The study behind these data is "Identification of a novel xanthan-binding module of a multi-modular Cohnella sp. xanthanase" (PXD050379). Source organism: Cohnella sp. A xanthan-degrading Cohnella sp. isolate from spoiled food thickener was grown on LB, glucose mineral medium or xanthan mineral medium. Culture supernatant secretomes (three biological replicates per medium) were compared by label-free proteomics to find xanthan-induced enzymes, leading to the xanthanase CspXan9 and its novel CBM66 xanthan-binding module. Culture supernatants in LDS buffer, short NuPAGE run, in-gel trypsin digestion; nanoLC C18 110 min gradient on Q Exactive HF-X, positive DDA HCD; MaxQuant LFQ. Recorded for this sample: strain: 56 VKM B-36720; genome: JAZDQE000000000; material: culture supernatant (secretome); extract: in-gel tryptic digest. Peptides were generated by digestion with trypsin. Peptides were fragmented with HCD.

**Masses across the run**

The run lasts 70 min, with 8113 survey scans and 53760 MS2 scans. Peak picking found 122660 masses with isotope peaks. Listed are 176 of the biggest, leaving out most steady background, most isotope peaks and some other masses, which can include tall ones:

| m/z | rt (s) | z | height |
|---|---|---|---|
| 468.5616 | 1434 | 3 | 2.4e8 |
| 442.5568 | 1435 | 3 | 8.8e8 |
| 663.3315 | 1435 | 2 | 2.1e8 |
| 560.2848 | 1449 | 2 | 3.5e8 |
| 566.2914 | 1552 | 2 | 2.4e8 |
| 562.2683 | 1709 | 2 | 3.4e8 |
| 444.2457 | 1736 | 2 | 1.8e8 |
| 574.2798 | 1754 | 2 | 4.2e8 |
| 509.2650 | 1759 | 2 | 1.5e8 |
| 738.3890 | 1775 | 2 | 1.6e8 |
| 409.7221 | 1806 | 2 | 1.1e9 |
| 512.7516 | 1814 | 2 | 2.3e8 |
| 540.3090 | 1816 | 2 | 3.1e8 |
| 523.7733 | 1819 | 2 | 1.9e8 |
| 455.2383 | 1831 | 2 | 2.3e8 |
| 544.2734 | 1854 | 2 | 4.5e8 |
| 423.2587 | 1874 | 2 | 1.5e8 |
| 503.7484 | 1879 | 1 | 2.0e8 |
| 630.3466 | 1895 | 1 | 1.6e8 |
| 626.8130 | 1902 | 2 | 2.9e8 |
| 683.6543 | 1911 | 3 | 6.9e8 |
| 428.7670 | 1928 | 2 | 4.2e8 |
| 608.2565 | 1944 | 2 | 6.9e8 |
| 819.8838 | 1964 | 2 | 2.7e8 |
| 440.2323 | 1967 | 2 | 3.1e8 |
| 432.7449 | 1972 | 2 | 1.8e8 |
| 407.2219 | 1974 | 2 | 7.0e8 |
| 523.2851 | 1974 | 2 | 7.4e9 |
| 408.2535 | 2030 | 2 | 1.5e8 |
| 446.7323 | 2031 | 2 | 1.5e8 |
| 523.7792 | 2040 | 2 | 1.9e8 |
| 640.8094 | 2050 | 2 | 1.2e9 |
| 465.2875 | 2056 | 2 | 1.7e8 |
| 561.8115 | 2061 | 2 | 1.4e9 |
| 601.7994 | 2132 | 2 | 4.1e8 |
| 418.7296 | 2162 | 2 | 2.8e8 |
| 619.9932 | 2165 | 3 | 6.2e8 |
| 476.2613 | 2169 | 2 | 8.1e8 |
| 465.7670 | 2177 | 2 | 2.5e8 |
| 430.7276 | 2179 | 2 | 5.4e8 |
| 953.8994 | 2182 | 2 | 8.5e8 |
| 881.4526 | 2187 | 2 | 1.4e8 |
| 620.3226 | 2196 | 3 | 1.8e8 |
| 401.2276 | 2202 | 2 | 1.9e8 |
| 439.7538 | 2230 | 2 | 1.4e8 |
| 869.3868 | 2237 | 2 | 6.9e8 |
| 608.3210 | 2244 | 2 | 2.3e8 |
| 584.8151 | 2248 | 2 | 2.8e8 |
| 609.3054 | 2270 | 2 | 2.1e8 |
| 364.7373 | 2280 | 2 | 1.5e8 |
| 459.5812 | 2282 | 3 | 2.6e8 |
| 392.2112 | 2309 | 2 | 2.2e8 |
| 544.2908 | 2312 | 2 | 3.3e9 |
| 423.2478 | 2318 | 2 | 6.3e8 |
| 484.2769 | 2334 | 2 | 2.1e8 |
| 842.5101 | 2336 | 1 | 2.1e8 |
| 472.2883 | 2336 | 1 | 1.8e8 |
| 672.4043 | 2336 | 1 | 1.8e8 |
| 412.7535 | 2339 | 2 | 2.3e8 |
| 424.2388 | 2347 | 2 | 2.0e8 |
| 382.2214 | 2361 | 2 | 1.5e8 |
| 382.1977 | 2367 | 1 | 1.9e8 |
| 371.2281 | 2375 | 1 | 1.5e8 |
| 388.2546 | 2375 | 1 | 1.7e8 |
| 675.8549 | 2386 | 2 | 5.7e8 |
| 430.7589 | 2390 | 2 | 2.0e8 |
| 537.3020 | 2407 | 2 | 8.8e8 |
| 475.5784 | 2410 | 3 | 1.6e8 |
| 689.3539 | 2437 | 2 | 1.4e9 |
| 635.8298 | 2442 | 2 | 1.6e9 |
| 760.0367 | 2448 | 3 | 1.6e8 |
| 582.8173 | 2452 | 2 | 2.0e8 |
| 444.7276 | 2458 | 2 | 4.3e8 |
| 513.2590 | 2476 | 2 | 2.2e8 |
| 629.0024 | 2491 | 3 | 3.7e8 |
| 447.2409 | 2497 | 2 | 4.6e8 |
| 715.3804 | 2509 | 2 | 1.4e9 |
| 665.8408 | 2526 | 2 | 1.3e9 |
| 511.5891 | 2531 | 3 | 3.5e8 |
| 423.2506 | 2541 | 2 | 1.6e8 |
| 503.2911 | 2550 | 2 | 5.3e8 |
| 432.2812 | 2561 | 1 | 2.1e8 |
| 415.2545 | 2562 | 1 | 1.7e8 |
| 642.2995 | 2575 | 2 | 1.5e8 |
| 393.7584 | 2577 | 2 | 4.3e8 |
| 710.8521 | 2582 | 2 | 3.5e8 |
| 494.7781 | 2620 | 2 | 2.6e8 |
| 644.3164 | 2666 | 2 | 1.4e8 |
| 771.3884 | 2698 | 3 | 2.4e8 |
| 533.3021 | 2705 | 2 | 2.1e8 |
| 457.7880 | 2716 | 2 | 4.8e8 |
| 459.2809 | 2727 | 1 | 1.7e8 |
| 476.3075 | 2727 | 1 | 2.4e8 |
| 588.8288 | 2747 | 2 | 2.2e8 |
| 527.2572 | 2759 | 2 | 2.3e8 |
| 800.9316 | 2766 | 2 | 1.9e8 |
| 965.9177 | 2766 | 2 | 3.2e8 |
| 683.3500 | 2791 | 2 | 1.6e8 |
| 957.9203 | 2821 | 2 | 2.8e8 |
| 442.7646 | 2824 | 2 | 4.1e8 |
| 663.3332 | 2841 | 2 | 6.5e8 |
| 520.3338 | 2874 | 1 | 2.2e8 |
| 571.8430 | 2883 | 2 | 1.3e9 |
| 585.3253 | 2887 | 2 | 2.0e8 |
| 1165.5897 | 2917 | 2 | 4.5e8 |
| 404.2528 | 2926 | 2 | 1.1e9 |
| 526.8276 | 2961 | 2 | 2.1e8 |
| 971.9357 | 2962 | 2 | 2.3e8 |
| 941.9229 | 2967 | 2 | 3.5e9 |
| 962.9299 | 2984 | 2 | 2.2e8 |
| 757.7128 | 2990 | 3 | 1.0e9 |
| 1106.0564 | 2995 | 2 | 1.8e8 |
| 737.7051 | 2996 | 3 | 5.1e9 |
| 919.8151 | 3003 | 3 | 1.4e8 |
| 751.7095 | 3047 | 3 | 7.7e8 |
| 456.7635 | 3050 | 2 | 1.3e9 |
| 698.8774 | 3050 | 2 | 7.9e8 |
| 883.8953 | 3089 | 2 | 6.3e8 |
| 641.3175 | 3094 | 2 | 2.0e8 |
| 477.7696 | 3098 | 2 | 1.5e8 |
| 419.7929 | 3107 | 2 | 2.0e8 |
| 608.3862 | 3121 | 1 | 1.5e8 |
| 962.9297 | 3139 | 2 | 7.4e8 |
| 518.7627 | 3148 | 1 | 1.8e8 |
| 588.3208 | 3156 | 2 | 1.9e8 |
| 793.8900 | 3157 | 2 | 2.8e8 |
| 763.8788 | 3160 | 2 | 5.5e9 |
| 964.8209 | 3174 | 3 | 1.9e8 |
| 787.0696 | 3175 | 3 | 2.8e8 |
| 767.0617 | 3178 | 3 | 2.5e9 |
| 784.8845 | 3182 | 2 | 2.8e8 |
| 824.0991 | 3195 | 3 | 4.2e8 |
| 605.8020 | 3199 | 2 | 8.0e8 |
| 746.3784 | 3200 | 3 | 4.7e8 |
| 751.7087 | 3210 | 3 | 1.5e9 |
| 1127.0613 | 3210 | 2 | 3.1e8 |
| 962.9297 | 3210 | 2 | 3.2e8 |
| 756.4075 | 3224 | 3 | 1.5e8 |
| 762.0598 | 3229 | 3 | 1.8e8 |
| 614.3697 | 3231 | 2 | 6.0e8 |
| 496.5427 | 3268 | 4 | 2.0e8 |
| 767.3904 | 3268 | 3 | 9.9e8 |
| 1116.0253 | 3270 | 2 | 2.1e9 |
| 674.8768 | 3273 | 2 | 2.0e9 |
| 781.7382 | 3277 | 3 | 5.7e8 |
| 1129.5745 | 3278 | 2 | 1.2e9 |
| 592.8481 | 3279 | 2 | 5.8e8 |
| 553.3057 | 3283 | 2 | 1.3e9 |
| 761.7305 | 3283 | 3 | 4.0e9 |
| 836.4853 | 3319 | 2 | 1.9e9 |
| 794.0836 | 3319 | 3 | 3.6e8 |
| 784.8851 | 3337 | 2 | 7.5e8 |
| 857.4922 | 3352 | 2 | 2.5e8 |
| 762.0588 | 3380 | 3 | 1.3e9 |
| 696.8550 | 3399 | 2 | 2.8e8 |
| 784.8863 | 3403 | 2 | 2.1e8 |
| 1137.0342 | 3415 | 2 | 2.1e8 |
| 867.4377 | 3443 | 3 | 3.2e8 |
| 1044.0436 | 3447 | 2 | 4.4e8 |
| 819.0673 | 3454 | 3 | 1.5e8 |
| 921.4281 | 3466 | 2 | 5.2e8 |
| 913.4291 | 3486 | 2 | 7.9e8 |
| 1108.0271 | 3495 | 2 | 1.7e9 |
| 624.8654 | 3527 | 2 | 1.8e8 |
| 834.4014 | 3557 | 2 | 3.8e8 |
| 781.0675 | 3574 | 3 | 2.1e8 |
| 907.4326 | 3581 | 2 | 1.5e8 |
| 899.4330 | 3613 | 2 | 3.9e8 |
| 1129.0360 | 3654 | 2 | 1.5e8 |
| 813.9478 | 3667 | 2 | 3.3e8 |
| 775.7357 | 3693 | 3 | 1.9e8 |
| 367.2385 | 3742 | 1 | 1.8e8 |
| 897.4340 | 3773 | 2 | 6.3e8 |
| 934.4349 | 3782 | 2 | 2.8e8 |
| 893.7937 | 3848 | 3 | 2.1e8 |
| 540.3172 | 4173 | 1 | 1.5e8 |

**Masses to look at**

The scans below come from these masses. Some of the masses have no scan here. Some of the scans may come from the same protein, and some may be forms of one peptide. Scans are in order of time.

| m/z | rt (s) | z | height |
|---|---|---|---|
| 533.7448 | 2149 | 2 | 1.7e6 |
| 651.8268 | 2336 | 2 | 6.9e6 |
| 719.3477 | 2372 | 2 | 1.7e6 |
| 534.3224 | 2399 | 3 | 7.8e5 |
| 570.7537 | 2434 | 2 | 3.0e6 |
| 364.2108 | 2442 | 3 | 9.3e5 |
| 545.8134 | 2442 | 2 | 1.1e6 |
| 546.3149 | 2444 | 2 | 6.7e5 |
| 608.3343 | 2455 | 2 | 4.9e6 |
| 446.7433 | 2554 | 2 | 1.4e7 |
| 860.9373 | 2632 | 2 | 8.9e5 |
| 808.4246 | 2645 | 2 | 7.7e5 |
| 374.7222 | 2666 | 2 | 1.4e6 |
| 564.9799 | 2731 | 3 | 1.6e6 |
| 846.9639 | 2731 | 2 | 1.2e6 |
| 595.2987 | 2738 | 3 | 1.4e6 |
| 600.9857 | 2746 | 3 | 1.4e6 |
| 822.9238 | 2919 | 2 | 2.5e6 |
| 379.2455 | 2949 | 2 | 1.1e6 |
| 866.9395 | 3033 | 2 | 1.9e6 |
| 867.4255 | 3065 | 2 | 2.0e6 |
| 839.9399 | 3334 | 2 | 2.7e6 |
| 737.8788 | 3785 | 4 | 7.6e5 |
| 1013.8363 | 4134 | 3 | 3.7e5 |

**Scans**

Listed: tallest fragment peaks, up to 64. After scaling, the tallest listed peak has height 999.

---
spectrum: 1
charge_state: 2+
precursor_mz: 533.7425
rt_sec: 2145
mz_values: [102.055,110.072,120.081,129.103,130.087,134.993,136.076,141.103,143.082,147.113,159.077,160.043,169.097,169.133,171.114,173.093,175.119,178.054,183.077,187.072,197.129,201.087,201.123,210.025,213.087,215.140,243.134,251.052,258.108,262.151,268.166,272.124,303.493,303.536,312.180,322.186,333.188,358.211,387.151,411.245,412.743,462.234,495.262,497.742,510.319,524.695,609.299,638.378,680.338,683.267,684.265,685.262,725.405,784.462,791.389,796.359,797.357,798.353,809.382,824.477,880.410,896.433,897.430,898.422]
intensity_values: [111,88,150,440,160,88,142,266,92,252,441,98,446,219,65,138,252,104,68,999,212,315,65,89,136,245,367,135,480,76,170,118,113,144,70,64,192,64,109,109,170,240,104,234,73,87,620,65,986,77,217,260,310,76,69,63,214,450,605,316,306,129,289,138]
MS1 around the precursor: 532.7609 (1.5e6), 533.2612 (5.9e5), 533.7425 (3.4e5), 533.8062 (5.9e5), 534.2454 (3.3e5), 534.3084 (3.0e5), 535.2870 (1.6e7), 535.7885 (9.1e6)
Candidate: DAAEAFEASR
Conf.: very strong, 99%
Source protein: Malonyl CoA-acyl carrier protein transacylase (fabD, A0ABT6THT6, Cohnella hashimotonis)
Assignments: 175.119 y1; 262.151 y2; 333.188 y3; 462.234 y4; 609.299 y5; 680.338 y6; 809.382 y7; 880.410 y8; 187.072 b2; 258.108 b3; 387.151 b4; 159.077 a2; 272.124 AAE internal; 102.055 Imm-E; 120.081 Imm-F

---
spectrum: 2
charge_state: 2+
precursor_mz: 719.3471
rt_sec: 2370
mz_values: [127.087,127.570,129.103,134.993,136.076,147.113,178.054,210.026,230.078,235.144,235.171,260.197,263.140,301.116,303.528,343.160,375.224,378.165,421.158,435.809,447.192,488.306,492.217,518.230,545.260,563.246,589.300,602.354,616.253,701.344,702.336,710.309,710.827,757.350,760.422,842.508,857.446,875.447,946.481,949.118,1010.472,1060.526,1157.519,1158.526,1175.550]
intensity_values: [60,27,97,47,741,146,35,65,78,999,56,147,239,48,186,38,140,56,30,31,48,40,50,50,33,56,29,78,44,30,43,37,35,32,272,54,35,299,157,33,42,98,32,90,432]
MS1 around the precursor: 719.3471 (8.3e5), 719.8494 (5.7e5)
Candidate: YVDNADGTNIDLK
Conf.: very strong, 99%
Source protein: LCP family protein (KB449_21860, A0ABT6TL75, Cohnella hashimotonis)
Assignments: 147.113 y1; 260.197 y2; 375.224 y3; 488.306 y4; 602.354 y5; 760.422 y7; 875.447 y8; 946.481 y9; 1060.526 y10; 1175.550 y11; 263.140 b2; 378.165 b3; 563.246 b5; 129.103 y1-H2O; 857.446 y8-H2O; 1158.526 y11-NH3; 235.144 a2; 710.827 p-NH3^2; 230.078 DN internal; 301.116 DNA internal; 343.160 NID internal; 136.076 Imm-Y

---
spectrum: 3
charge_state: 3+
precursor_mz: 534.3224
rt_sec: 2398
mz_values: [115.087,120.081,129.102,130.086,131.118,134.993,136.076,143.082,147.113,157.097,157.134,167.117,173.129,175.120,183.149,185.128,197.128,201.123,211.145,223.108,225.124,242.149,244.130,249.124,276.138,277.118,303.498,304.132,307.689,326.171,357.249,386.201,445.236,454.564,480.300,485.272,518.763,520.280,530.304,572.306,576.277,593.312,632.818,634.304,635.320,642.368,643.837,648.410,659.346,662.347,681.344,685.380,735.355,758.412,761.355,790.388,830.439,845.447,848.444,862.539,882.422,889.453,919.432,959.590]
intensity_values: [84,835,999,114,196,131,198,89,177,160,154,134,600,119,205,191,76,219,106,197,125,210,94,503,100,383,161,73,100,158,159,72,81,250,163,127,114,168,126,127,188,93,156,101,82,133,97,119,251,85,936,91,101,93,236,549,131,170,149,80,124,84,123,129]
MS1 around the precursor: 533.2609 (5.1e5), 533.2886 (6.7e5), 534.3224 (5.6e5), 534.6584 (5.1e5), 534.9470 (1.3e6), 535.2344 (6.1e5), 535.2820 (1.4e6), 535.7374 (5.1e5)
Candidate: GVM(ox)KPIPTLYKPLK
Conf.: very strong, 99%
Source protein: Chorismate synthase (aroC, A0ABT6TF72, Cohnella hashimotonis)
Assignments: 147.113 y1; 357.249 y3; 648.410 y5; 862.539 y7; 959.590 y8; 480.300 y8^2; 157.097 b2; 304.132 b3; 642.368 b6; 130.086 y1-NH3; 129.102 a2; 276.138 a3; 136.076 Imm-Y
Probable second peptide in the scan: FEMEQNLR (2+, m/z 533.75): 175.120 y1; 277.118 b2; 530.304 y4; 659.346 y5; 790.388 y6; 919.432 y7

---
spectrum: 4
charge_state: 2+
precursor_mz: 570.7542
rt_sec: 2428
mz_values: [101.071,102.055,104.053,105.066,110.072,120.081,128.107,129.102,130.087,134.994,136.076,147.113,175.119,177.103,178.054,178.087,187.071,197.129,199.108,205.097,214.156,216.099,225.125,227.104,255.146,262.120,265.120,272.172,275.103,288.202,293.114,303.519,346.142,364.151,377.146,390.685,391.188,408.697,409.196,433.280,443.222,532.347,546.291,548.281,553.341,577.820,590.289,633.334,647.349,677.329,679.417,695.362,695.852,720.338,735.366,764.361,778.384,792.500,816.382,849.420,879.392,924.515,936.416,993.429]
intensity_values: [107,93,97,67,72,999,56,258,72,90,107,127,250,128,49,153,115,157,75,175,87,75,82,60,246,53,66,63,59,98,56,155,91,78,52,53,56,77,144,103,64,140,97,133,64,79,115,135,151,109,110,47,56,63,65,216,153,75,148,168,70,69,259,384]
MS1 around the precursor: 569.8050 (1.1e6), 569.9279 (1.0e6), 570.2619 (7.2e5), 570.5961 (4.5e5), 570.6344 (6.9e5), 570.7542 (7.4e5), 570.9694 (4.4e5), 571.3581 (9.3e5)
Candidate: FGGDSMEEIR
Conf.: very strong, 99%
Source protein: Chorismate synthase (aroC, A0ABT6TF72, Cohnella hashimotonis)
Assignments: 175.119 y1; 288.202 y2; 546.291 y4; 677.329 y5; 764.361 y6; 879.392 y7; 936.416 y8; 993.429 y9; 205.097 b2; 262.120 b3; 377.146 b4; 177.103 a2; 102.055 Imm-E; 104.053 Imm-M; 120.081 Imm-F

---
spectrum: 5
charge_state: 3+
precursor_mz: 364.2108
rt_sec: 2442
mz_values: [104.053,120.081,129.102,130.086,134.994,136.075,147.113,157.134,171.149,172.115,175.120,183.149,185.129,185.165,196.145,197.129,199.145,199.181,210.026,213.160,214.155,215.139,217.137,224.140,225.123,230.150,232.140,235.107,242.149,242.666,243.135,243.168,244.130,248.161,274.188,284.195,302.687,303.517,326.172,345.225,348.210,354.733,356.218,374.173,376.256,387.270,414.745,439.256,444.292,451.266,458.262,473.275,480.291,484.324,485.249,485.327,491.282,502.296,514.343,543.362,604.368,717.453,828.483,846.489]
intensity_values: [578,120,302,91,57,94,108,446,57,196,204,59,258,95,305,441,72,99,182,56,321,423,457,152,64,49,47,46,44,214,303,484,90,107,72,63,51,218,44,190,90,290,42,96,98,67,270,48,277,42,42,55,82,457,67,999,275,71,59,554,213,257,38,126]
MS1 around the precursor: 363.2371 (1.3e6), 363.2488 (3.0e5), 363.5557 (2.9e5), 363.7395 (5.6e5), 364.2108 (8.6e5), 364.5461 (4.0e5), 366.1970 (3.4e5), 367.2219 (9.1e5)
Candidate: MIELIDKTK
Conf.: very strong, 99%
Source protein: Chorismate synthase (aroC, A0ABT6TF72, Cohnella hashimotonis)
Assignments: 147.113 y1; 248.161 y2; 376.256 y3; 491.282 y4; 604.368 y5; 302.687 y5^2; 717.453 y6; 846.489 y7; 480.291 y8^2; 374.173 b3; 129.102 y1-H2O; 130.086 y1-NH3; 230.150 y2-H2O; 473.275 y4-H2O; 828.483 y7-H2O; 414.745 y7-H2O^2; 217.137 a2; 356.218 IEL internal; 458.262 IDKT internal; 104.053 Imm-M

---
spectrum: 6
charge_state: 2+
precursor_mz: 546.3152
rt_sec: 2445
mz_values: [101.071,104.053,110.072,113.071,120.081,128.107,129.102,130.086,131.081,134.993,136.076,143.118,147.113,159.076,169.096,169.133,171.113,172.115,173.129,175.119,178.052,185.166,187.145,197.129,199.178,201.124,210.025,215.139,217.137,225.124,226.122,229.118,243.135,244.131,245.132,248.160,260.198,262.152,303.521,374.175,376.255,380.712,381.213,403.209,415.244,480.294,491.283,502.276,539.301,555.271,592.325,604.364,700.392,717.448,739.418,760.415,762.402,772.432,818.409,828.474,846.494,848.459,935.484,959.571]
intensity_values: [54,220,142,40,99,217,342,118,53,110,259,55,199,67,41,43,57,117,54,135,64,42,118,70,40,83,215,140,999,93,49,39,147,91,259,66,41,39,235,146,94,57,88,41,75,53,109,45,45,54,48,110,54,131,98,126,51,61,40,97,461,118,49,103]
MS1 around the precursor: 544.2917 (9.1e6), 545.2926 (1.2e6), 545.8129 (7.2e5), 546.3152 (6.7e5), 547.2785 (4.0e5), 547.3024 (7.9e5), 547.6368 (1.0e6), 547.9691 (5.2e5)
Candidate: MIELIDKTK isolated at M+1
Conf.: very strong, 99%
Source protein: Chorismate synthase (aroC, A0ABT6TF72, Cohnella hashimotonis)
Assignments: 147.113 y1; 248.160 y2; 376.255 y3; 491.283 y4; 604.364 y5; 717.448 y6; 846.494 y7; 959.571 y8; 480.294 y8^2; 245.132 b2; 374.175 b3; 129.102 y1-H2O; 130.086 y1-NH3; 828.474 y7-H2O; 217.137 a2; 201.124 ID-CO internal; 215.139 IE-CO internal; 225.124 IE-H2O internal; 229.118 ID internal; 243.135 IE internal; 244.131 DK internal; 104.053 Imm-M

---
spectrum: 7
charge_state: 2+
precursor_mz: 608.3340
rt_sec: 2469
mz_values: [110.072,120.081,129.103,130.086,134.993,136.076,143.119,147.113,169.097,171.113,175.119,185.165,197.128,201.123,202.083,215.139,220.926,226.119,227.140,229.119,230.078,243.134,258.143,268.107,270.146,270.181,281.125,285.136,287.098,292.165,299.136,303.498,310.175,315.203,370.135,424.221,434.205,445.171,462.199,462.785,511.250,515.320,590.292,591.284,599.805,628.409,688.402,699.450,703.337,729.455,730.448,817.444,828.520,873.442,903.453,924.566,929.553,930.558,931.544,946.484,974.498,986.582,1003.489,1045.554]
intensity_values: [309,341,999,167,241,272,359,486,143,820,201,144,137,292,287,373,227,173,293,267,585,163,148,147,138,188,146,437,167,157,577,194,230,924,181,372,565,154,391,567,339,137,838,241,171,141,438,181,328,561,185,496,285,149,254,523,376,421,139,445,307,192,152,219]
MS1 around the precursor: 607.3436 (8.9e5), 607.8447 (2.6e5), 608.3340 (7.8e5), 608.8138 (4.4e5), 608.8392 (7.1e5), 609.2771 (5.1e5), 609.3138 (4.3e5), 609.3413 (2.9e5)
Candidate: NDGTVTLTVPAK
Conf.: very strong, 99%
Source protein: Anti-sigma B factor RsbW (rsbW, A0ABT6TL62, Cohnella hashimotonis)
Assignments: 147.113 y1; 315.203 y3; 515.320 y5; 628.409 y6; 729.455 y7; 828.520 y8; 986.582 y10; 230.078 b2; 287.098 b3; 129.103 y1-H2O; 130.086 y1-NH3; 201.123 y2-NH3; 370.135 b4-H2O; 202.083 a2; 258.143 GTV internal

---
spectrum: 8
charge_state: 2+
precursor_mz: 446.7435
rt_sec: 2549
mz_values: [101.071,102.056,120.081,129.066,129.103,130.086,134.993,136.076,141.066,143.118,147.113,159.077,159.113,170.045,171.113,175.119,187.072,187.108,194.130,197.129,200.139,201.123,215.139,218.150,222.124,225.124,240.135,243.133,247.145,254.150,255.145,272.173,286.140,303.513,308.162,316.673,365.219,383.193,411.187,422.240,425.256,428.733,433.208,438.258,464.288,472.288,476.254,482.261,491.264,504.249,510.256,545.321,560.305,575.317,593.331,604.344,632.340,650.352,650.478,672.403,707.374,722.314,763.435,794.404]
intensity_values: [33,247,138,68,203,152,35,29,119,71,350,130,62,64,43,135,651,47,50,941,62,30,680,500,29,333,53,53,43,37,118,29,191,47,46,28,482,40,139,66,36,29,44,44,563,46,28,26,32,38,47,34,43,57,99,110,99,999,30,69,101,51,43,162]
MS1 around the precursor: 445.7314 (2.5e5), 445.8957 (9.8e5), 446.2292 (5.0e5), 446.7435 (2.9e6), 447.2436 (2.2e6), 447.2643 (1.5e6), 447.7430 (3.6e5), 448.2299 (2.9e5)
Candidate: ELGEVFAK
Conf.: very strong, 99%
Source protein: HPr family phosphocarrier protein (KB449_15890, A0ABT6TI19, Cohnella hashimotonis)
Assignments: 147.113 y1; 218.150 y2; 365.219 y3; 464.288 y4; 593.331 y5; 650.352 y6; 763.435 y7; 243.133 b2; 129.103 y1-H2O; 130.086 y1-NH3; 200.139 y2-H2O; 201.123 y2-NH3; 575.317 y5-H2O; 632.340 y6-H2O; 316.673 y6-H2O^2; 225.124 b2-H2O; 411.187 b4-H2O; 510.256 b5-H2O; 102.056 a1; 215.139 a2; 143.118 LG-CO internal; 159.077 GE-CO internal; 171.113 LG internal; 187.072 GE internal; 247.145 VF internal; 286.140 GEV internal; 433.208 GEVF internal; 120.081 Imm-F

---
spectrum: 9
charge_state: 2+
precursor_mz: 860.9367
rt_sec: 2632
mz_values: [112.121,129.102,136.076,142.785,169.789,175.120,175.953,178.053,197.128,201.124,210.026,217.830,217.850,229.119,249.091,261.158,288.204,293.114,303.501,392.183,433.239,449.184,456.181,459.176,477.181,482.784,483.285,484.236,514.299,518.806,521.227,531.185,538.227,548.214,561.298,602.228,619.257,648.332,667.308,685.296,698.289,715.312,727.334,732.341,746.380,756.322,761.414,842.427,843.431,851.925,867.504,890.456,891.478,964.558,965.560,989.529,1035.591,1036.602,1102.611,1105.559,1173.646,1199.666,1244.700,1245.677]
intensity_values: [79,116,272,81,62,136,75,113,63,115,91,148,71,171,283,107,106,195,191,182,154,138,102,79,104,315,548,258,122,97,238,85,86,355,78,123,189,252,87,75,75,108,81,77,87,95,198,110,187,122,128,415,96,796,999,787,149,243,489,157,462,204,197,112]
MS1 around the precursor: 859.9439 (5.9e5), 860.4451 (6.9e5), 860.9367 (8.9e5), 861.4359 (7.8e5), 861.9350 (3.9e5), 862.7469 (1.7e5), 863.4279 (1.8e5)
Candidate: M(ox)TNNAAIVELSQTANK
Conf.: very strong, 99%
Source protein: HPr family phosphocarrier protein (KB449_15890, A0ABT6TI19, Cohnella hashimotonis)
Assignments: 261.158 y2; 433.239 y4; 561.298 y5; 648.332 y6; 761.414 y7; 890.456 y8; 989.529 y9; 1102.611 y10; 1173.646 y11; 1244.700 y12; 249.091 b2; 477.181 b4; 548.214 b5; 619.257 b6; 732.341 b7; 129.102 y1-H2O; 531.185 b5-NH3; 602.228 b6-NH3; 715.312 b7-NH3; 449.184 a4; 851.925 p-H2O^2
Probable second peptide in the scan: DIYEYAPPAGKPELR (2+, m/z 859.94): 175.120 y1; 229.119 b2; 288.204 y2; 392.183 b3; 514.299 y4; 521.227 b4; 867.504 y8; 964.558 y9; 1035.591 y10

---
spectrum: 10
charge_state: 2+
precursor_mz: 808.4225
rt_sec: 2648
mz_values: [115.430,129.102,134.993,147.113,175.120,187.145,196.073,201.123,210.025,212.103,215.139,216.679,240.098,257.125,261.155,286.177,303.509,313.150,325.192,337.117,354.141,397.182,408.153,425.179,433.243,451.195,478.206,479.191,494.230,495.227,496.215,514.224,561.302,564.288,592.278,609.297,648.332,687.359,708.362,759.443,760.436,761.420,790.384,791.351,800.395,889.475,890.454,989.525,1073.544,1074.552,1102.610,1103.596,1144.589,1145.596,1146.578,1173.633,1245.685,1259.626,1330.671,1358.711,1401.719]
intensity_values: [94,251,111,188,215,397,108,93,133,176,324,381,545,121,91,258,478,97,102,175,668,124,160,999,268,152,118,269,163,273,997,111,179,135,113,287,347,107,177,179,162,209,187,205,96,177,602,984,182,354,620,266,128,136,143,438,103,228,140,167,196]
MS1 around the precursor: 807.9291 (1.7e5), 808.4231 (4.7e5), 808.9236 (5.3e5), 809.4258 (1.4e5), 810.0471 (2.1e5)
Relative to scan 9, this peptide measures about 105.03 Da lighter. Recurring here: scan 9's y4, y5, y6, y7, y8, y9, y10 and y11. Moved by the same mass: scan 9's b6 to 514.224 (b5 here).
Candidate: (ac)-TNNAAIVELSQTANK
Conf.: very strong, 99%
Source protein: HPr family phosphocarrier protein (KB449_15890, A0ABT6TI19, Cohnella hashimotonis)
Assignments: 147.113 y1; 261.155 y2; 433.243 y4; 561.302 y5; 648.332 y6; 761.420 y7; 890.454 y8; 989.525 y9; 1102.610 y10; 1173.633 y11; 1358.711 y13; 514.224 b5; 129.102 y1-H2O; 240.098 b2-H2O; 354.141 b3-H2O; 425.179 b4-H2O; 496.215 b5-H2O; 609.297 b6-H2O; 708.362 b7-H2O; 201.123 LS internal; 257.125 NAA internal

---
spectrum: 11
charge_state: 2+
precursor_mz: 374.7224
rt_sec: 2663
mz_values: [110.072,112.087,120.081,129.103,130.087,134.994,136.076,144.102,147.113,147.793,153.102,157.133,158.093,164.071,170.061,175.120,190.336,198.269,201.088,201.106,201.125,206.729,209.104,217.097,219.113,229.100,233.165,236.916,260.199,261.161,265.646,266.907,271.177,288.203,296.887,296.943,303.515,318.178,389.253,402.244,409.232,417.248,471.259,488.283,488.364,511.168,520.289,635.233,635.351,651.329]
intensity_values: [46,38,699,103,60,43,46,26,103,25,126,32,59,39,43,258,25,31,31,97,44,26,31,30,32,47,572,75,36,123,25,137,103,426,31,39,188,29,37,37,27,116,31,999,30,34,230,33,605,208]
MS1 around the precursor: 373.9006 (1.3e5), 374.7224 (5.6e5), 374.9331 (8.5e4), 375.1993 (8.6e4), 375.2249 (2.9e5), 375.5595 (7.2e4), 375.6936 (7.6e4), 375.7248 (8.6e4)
Candidate: IFAGVNK
Conf.: strong, 95%
Source protein: Copper amine oxidase-like protein (DFP98_10380, A0A3D9KJ96, Cohnella phaseoli)
Assignments: 147.113 y1; 417.248 y4; 635.351 y6; 318.178 y6^2; 261.161 b2; 488.283 b5; 129.103 y1-H2O; 130.087 y1-NH3; 471.259 y5-NH3; 233.165 a2; 219.113 FA internal; 120.081 Imm-F

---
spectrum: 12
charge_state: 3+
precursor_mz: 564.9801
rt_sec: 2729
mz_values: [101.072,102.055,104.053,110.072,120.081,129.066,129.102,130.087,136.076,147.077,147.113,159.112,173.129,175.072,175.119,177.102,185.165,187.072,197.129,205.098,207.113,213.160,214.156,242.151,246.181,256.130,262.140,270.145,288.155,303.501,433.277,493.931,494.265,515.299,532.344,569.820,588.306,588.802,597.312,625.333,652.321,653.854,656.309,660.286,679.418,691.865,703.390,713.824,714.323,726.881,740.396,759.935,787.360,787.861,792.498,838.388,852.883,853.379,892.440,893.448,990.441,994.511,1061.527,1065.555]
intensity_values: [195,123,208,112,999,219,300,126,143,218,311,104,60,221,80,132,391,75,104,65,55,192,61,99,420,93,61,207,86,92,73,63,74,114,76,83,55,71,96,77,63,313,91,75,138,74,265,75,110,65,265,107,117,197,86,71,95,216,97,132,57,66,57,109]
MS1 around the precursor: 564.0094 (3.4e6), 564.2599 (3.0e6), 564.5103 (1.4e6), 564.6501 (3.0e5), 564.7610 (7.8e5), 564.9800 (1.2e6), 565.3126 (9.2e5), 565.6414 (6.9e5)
Candidate: SSIVLQADNKYIDVK
Conf.: very strong, 99%
Source protein: HPr family phosphocarrier protein (KB449_15890, A0ABT6TI19, Cohnella hashimotonis)
Assignments: 147.113 y1; 246.181 y2; 994.511 y8; 1065.555 y9; 597.312 y10^2; 653.854 y11^2; 703.390 y12^2; 759.935 y13^2; 175.072 b2; 288.155 b3; 129.102 y1-H2O; 130.087 y1-NH3; 588.306 y10-H2O^2; 588.802 y10-NH3^2; 270.145 b3-H2O; 147.077 a2; 101.072 Imm-Q; 136.076 Imm-Y

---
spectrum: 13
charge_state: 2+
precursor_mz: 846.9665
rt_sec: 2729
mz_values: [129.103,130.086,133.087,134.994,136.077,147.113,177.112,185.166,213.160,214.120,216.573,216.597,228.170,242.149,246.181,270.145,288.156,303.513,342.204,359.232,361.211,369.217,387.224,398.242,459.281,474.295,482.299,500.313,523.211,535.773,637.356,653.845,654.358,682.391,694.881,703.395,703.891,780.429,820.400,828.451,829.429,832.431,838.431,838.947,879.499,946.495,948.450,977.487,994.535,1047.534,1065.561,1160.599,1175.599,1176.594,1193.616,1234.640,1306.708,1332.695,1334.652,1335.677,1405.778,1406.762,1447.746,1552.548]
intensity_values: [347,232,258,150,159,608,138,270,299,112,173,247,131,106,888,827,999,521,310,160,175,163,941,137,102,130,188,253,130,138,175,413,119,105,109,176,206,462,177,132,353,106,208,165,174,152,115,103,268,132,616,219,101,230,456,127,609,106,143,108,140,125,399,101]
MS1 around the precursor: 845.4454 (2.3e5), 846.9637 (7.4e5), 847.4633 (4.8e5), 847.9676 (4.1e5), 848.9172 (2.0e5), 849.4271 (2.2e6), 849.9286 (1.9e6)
Same neutral mass as scan 12, in a different charge state and at about the same time. Shared peaks include that scan's b3, y1, y2, y9, y11^2 and y12^2.
Candidate: SSIVLQADNKYIDVK
Conf.: very strong, 99%
Source protein: HPr family phosphocarrier protein (KB449_15890, A0ABT6TI19, Cohnella hashimotonis)
Assignments: 147.113 y1; 246.181 y2; 361.211 y3; 474.295 y4; 637.356 y5; 879.499 y7; 994.535 y8; 1065.561 y9; 1193.616 y10; 1306.708 y11; 653.845 y11^2; 1405.778 y12; 703.395 y12^2; 288.156 b3; 387.224 b4; 500.313 b5; 1332.695 b12; 1447.746 b13; 129.103 y1-H2O; 130.086 y1-NH3; 228.170 y2-H2O; 977.487 y8-NH3; 1047.534 y9-H2O; 1175.599 y10-H2O; 1176.594 y10-NH3; 694.881 y12-NH3^2; 270.145 b3-H2O; 369.217 b4-H2O; 482.299 b5-H2O; 359.232 a4; 185.166 IV-CO internal; 213.160 IV internal; 242.149 LQ internal; 136.077 Imm-Y; 703.891 y12^2+i

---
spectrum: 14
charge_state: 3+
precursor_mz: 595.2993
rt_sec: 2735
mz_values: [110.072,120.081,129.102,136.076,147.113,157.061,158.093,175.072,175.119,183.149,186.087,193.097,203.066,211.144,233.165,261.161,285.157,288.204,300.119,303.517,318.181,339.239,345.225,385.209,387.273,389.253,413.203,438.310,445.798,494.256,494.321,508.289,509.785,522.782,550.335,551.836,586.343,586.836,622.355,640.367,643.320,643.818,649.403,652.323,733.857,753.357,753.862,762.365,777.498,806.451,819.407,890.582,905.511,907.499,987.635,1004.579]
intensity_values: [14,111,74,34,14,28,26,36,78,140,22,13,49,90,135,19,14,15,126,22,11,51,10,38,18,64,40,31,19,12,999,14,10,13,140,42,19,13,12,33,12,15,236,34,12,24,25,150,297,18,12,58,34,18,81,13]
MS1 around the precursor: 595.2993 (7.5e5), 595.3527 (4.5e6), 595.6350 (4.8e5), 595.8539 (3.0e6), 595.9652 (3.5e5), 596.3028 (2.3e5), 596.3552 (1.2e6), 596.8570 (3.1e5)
Candidate: FIGYSGDHTNALYAVR
Conf.: very strong, 99%
Source protein: Aldo/keto reductase (KB449_27445, A0ABT6TPG9, Cohnella hashimotonis)
Assignments: 175.119 y1; 345.225 y3; 508.289 y4; 806.451 y7; 907.499 y8; 522.782 y9^2; 652.323 y12^2; 733.857 y13^2; 762.365 y14^2; 261.161 b2; 318.181 b3; 158.093 y1-NH3; 643.320 y12-H2O^2; 753.357 y14-H2O^2; 233.165 a2; 110.072 Imm-H; 120.081 Imm-F; 136.076 Imm-Y; 643.818 y12-H2O^2+i; 753.862 y14-H2O^2+i

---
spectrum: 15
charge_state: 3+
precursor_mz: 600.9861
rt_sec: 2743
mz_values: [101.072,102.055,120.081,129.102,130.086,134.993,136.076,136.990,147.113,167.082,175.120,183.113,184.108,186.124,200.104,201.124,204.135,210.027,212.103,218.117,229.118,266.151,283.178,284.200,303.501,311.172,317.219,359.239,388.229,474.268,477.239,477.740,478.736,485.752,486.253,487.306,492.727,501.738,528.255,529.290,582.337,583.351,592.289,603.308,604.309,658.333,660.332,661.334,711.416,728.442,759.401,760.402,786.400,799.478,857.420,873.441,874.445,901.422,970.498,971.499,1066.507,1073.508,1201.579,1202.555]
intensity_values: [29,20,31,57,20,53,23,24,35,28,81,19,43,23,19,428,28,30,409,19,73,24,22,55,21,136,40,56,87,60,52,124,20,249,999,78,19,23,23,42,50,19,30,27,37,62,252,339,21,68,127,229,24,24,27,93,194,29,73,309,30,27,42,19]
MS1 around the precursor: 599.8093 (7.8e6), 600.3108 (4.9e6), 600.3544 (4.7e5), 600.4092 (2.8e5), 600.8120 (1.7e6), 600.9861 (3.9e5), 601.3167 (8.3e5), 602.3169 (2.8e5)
Candidate: RMQIEQDTAQIVGGVR
Conf.: strong, 90%
Source protein: Chorismate synthase (aroC, A0ABT6TF72, Cohnella hashimotonis)
Assignments: 175.120 y1; 388.229 y4; 487.306 y5; 728.442 y7; 799.478 y8; 529.290 b4; 658.333 b5; 786.400 b6; 901.422 b7; 501.738 b8^2; 1073.508 b9; 1201.579 b10; 583.351 y6-NH3; 711.416 y7-NH3; 492.727 b8-H2O^2; 528.255 b9-H2O^2; 592.289 b10-H2O^2; 101.072 Imm-Q; 102.055 Imm-E
Probable second peptide in the scan: DIPNVGEDALR (2+, m/z 599.81): 229.118 b2; 359.239 y3; 474.268 y4; 603.308 y5; 660.332 y6; 759.401 y7; 873.441 y8; 970.498 y9

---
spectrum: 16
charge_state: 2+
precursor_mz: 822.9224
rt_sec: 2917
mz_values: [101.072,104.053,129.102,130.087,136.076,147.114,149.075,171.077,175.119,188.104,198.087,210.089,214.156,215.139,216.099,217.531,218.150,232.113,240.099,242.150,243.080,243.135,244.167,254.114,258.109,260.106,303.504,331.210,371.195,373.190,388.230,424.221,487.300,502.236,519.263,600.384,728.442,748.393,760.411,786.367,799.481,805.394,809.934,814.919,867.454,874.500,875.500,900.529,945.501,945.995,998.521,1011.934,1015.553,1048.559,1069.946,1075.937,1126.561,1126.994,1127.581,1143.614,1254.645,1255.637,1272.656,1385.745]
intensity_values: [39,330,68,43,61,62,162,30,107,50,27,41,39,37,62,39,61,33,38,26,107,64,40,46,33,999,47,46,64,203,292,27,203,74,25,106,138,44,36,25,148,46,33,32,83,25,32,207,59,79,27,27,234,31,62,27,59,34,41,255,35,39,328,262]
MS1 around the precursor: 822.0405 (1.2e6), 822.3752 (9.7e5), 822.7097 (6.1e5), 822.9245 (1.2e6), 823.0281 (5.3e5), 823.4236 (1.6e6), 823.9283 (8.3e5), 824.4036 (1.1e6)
Relative to scan 15, this peptide measures about 156.11 Da lighter. Shared peaks include that scan's y1, y4, y5, y7 and y8. Shifted by that mass: scan 15's b4 to 373.190 (b3 here), b5 to 502.236 (b4 here).
Candidate: MQIEQDTAQIVGGVR
Conf.: very strong, 99%
Source protein: Chorismate synthase (aroC, A0ABT6TF72, Cohnella hashimotonis)
Assignments: 175.119 y1; 331.210 y3; 388.230 y4; 487.300 y5; 600.384 y6; 728.442 y7; 799.481 y8; 900.529 y9; 1015.553 y10; 1143.614 y11; 1272.656 y12; 1385.745 y13; 260.106 b2; 373.190 b3; 502.236 b4; 998.521 y10-NH3; 1254.645 y12-H2O; 1255.637 y12-NH3; 748.393 y14-H2O^2; 243.080 b2-NH3; 232.113 a2; 214.156 QI-CO internal; 215.139 IE-CO internal; 240.099 EQ-H2O internal; 242.150 QI internal; 243.135 IE internal; 258.109 EQ internal; 371.195 QIE internal; 101.072 Imm-Q; 104.053 Imm-M

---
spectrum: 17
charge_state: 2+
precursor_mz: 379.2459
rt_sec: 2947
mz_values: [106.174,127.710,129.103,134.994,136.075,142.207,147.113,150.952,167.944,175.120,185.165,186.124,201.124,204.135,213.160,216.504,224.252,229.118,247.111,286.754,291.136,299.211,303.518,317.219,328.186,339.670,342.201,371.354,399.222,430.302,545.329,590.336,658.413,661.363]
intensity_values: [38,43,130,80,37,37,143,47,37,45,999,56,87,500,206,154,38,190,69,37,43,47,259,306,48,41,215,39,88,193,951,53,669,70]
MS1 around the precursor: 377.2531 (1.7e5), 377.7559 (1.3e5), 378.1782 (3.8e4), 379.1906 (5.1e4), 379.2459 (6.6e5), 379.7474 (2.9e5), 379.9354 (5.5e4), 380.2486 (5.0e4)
Candidate: VLDLLGK
Conf.: strong, 95%
Source protein: LCP family protein (KB449_21860, A0ABT6TL75, Cohnella hashimotonis)
Assignments: 147.113 y1; 204.135 y2; 317.219 y3; 430.302 y4; 545.329 y5; 658.413 y6; 213.160 b2; 328.186 b3; 129.103 y1-H2O; 186.124 y2-H2O; 299.211 y3-H2O; 185.165 a2; 201.124 LD-CO internal; 229.118 LD internal; 342.201 LDL internal; 399.222 DLLG internal

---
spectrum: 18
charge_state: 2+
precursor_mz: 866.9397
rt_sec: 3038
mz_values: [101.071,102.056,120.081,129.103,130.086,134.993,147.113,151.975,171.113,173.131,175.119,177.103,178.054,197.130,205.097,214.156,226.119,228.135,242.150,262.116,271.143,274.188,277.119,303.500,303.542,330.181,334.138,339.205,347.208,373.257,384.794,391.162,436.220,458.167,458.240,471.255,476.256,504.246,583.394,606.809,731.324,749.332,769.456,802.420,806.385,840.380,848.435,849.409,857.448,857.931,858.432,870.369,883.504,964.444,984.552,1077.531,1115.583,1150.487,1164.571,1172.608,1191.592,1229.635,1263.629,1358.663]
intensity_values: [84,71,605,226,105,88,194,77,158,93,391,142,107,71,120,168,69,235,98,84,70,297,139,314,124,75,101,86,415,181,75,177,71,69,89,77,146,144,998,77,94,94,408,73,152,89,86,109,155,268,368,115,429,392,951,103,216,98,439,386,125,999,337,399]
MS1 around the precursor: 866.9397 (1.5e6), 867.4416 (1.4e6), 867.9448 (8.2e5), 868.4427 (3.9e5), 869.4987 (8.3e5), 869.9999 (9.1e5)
Candidate: LGGFEGGMTNGEPIVVR
Conf.: very strong, 99%
Source protein: Chorismate synthase (aroC, A0ABT6TF72, Cohnella hashimotonis)
Assignments: 175.119 y1; 274.188 y2; 373.257 y3; 583.394 y5; 769.456 y7; 883.504 y8; 984.552 y9; 1115.583 y10; 1172.608 y11; 1229.635 y12; 171.113 b2; 228.135 b3; 504.246 b5; 749.332 b8; 1150.487 b12; 606.809 y12-NH3^2; 731.324 b8-H2O; 857.931 p-H2O^2; 858.432 p-NH3^2; 177.103 GF-CO internal; 205.097 GF internal; 277.119 FE internal; 334.138 GFE internal; 391.162 GGFE internal; 102.056 Imm-E; 120.081 Imm-F

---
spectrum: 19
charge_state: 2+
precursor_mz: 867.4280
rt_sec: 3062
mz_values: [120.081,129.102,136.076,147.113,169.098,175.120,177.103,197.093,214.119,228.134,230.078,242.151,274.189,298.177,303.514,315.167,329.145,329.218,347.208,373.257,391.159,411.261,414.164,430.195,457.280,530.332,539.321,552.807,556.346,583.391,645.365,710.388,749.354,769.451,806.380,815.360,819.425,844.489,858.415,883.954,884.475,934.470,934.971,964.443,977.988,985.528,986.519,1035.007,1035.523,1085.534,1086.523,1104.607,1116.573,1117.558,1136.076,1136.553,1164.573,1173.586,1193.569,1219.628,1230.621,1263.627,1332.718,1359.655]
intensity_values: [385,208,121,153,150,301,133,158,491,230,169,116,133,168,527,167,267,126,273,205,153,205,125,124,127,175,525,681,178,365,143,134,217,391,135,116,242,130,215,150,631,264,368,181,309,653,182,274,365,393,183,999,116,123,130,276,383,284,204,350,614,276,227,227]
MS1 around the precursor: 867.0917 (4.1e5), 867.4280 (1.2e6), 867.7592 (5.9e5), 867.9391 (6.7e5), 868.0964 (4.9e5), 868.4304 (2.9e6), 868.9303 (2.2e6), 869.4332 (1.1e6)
Against scan 18, this peptide measures about 0.98 Da heavier. Recurring here: that scan's b3, y1, y2, y3, y5 and y7. Shifted by that mass: scan 18's y8 to 884.475, y9 to 985.528, y10 to 1116.573, y11 to 1173.586, y12 to 1230.621.
Candidate: LGGFEGGMTN(deam)GEPIVVR
Conf.: very strong, 99%
Source protein: Chorismate synthase (aroC, A0ABT6TF72, Cohnella hashimotonis)
Assignments: 175.120 y1; 274.189 y2; 373.257 y3; 583.391 y5; 769.451 y7; 884.475 y8; 985.528 y9; 1116.573 y10; 1173.586 y11; 1230.621 y12; 1359.655 y13; 228.134 b3; 858.415 p-H2O^2; 391.159 GGFE internal; 120.081 Imm-F

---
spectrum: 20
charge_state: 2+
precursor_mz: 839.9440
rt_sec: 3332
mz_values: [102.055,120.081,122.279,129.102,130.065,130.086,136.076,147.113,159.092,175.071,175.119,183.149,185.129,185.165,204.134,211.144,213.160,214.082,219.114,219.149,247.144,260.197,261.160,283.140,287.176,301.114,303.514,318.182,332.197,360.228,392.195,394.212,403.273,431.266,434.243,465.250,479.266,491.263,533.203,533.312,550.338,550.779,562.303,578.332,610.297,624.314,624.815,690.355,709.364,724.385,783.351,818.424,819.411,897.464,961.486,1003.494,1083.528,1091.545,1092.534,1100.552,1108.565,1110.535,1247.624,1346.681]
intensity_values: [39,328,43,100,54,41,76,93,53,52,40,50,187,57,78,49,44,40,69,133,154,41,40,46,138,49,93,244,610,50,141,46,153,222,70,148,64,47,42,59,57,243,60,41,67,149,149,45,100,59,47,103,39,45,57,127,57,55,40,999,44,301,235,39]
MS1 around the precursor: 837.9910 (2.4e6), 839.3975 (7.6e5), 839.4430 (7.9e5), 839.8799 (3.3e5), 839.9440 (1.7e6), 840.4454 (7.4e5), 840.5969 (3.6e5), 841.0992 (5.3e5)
Candidate: IAFVFPGQGAQAVGMGK isolated at M+1
Conf.: very strong, 99%
Source protein: Malonyl CoA-acyl carrier protein transacylase (fabD, A0ABT6THT6, Cohnella hashimotonis)
Assignments: 147.113 y1; 204.134 y2; 392.195 y4; 491.263 y5; 562.303 y6; 690.355 y7; 818.424 y9; 1003.494 y11; 1100.552 y12; 550.779 y12^2; 1247.624 y13; 624.314 y13^2; 1346.681 y14; 185.129 b2; 332.197 b3; 431.266 b4; 578.332 b5; 129.102 y1-H2O; 130.086 y1-NH3; 1083.528 y12-NH3; 403.273 a4; 550.338 a5; 219.114 AF internal; 219.149 FV-CO internal; 247.144 FV internal; 283.140 PGQ internal; 318.182 AFV internal; 394.212 FVF internal; 465.250 AFVF internal; 120.081 Imm-F; 624.815 y13^2+i

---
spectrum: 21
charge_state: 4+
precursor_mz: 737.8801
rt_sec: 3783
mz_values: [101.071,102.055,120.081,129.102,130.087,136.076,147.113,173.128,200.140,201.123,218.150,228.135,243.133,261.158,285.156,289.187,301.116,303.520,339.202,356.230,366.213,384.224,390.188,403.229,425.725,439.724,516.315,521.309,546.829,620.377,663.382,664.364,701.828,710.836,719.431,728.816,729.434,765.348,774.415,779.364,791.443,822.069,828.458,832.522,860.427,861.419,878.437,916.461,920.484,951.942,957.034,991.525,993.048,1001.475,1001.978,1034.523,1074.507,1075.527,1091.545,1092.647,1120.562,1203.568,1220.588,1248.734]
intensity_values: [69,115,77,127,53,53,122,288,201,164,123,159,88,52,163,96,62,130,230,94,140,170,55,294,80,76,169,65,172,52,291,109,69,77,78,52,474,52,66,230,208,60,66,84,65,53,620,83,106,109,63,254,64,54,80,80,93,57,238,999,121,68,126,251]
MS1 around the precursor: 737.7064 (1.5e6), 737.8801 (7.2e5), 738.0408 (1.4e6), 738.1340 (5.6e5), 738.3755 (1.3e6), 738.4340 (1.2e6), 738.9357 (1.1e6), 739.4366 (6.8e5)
Candidate: SILGLFTTLVGGHAYELHVHGPDADEAK isolated at M+1
Conf.: weak, 60%
Other candidates: another sequence or form, weak, 40%
Source protein: HPr family phosphocarrier protein (KB449_15890, A0ABT6TI19, Cohnella hashimotonis), if the peptide is right
Assignments: 147.113 y1; 218.150 y2; 951.942 y18^2; 1001.475 y19^2; 822.069 y23^3; 916.461 y26^3; 201.123 b2; 129.102 y1-H2O; 130.087 y1-NH3; 200.140 y2-H2O; 173.128 a2; 102.055 Imm-E; 120.081 Imm-F; 136.076 Imm-Y; 1001.978 y19^2+i

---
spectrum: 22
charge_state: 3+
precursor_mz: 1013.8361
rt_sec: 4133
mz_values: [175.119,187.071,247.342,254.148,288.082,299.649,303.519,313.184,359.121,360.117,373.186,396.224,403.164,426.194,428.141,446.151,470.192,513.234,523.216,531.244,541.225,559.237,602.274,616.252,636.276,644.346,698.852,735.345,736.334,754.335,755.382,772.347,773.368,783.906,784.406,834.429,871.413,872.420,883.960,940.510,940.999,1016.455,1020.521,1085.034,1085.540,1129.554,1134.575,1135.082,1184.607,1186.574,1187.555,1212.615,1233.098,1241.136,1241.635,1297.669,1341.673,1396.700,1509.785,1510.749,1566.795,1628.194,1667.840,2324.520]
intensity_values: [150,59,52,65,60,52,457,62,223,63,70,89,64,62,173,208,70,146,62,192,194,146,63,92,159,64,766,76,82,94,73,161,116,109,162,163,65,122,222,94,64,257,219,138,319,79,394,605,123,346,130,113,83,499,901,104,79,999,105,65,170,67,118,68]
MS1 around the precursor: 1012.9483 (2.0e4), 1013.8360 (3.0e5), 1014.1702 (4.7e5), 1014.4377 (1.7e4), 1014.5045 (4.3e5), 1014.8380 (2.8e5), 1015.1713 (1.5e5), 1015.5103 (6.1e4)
Candidate: ADGDSIGGVVEC(cam)IVTGLPIGLGSHVQW(diox)DR
Conf.: strong, 85%
Other candidates: another sequence or form, very weak, 15%
Source protein: Chorismate synthase (aroC, A0ABT6TF72, Cohnella hashimotonis)
Assignments: 175.119 y1; 636.276 y4; 735.345 y5; 1016.455 y8; 1129.554 y9; 1186.574 y10; 1396.700 y12; 698.852 y12^2; 1509.785 y13; 755.382 y13^2; 1566.795 y14; 783.906 y14^2; 1667.840 y15; 834.429 y15^2; 883.960 y16^2; 940.510 y17^2; 1020.521 y18^2; 1085.034 y19^2; 1134.575 y20^2; 1212.615 y22^2; 1241.136 y23^2; 1297.669 y24^2; 187.071 b2; 359.121 b4; 446.151 b5; 559.237 b6; 616.252 b7; 772.347 b9; 871.413 b10; 428.141 b5-H2O; 541.225 b6-H2O; 754.335 b9-H2O; 531.244 a6; 288.082 DGD internal; 403.164 EC(cam)I internal; 784.406 y14^2+i; 1085.540 y19^2+i; 1135.082 y20^2+i; 1241.635 y23^2+i

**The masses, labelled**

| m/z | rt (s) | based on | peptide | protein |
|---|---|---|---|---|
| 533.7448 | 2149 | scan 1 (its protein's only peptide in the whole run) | DAAEAFEASR | fabD (rests on one peptide) |
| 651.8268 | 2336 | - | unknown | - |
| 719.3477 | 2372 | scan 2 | YVDNADGTNIDLK | LCP family protein (A0ABT6TL75) |
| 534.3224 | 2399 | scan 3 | GVM(ox)KPIPTLYKPLK | aroC |
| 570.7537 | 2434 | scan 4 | FGGDSMEEIR | aroC |
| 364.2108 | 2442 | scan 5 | MIELIDKTK | aroC |
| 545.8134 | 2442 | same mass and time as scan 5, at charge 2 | MIELIDKTK | aroC |
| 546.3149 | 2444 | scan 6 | MIELIDKTK isolated at M+1 | aroC |
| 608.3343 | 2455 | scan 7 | NDGTVTLTVPAK | rsbW |
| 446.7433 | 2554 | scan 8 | ELGEVFAK | HPr family phosphocarrier protein (A0ABT6TI19) |
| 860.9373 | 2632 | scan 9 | M(ox)TNNAAIVELSQTANK | HPr family phosphocarrier protein (A0ABT6TI19) |
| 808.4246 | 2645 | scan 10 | (ac)-TNNAAIVELSQTANK | HPr family phosphocarrier protein (A0ABT6TI19) |
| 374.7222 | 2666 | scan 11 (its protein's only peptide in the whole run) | IFAGVNK | Copper amine oxidase-like protein (A0A3D9KJ96) (rests on one peptide) |
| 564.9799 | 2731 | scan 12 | SSIVLQADNKYIDVK | HPr family phosphocarrier protein (A0ABT6TI19) |
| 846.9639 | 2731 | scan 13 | SSIVLQADNKYIDVK | HPr family phosphocarrier protein (A0ABT6TI19) |
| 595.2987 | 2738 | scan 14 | FIGYSGDHTNALYAVR | Aldo/keto reductase (A0ABT6TPG9) |
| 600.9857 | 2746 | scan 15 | RMQIEQDTAQIVGGVR | aroC |
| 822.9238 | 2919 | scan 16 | MQIEQDTAQIVGGVR | aroC |
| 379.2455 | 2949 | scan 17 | VLDLLGK | LCP family protein (A0ABT6TL75) |
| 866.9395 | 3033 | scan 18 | LGGFEGGMTNGEPIVVR | aroC |
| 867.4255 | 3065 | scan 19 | LGGFEGGMTN(deam)GEPIVVR | aroC |
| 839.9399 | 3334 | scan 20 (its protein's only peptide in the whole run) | IAFVFPGQGAQAVGMGK isolated at M+1 | fabD (rests on one peptide) |
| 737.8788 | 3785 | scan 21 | SILGLFTTLVGGHAYELHVHGPDADEAK isolated at M+1 (uncertain) | HPr family phosphocarrier protein (A0ABT6TI19), if the peptide is right |
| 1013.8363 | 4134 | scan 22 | ADGDSIGGVVEC(cam)IVTGLPIGLGSHVQW(diox)DR | aroC |

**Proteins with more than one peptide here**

- Scans 1 and 20: 2 peptides of Malonyl CoA-acyl carrier protein transacylase (fabD, A0ABT6THT6, Cohnella hashimotonis). These scans cover residues 4-30 of its 309 residues.
- Scans 2 and 17: 2 peptides of LCP family protein (KB449_21860, A0ABT6TL75, Cohnella hashimotonis). These scans cover residues 201-213 and 272-278 of its 362 residues.
- Scans 3, 4, 5, 6, 15, 16, 18, 19 and 22: 7 peptides of Chorismate synthase (aroC, A0ABT6TF72, Cohnella hashimotonis). These scans cover residues 50-65, 203-240, 294-324 and 369-378 of its 391 residues.
- Scans 8, 9, 10, 12 and 13: 4 peptides of HPr family phosphocarrier protein (KB449_15890, A0ABT6TI19, Cohnella hashimotonis). These scans cover residues 1-16, 19-33 and 63-70 of its 79 residues. Scan 21 may belong here too.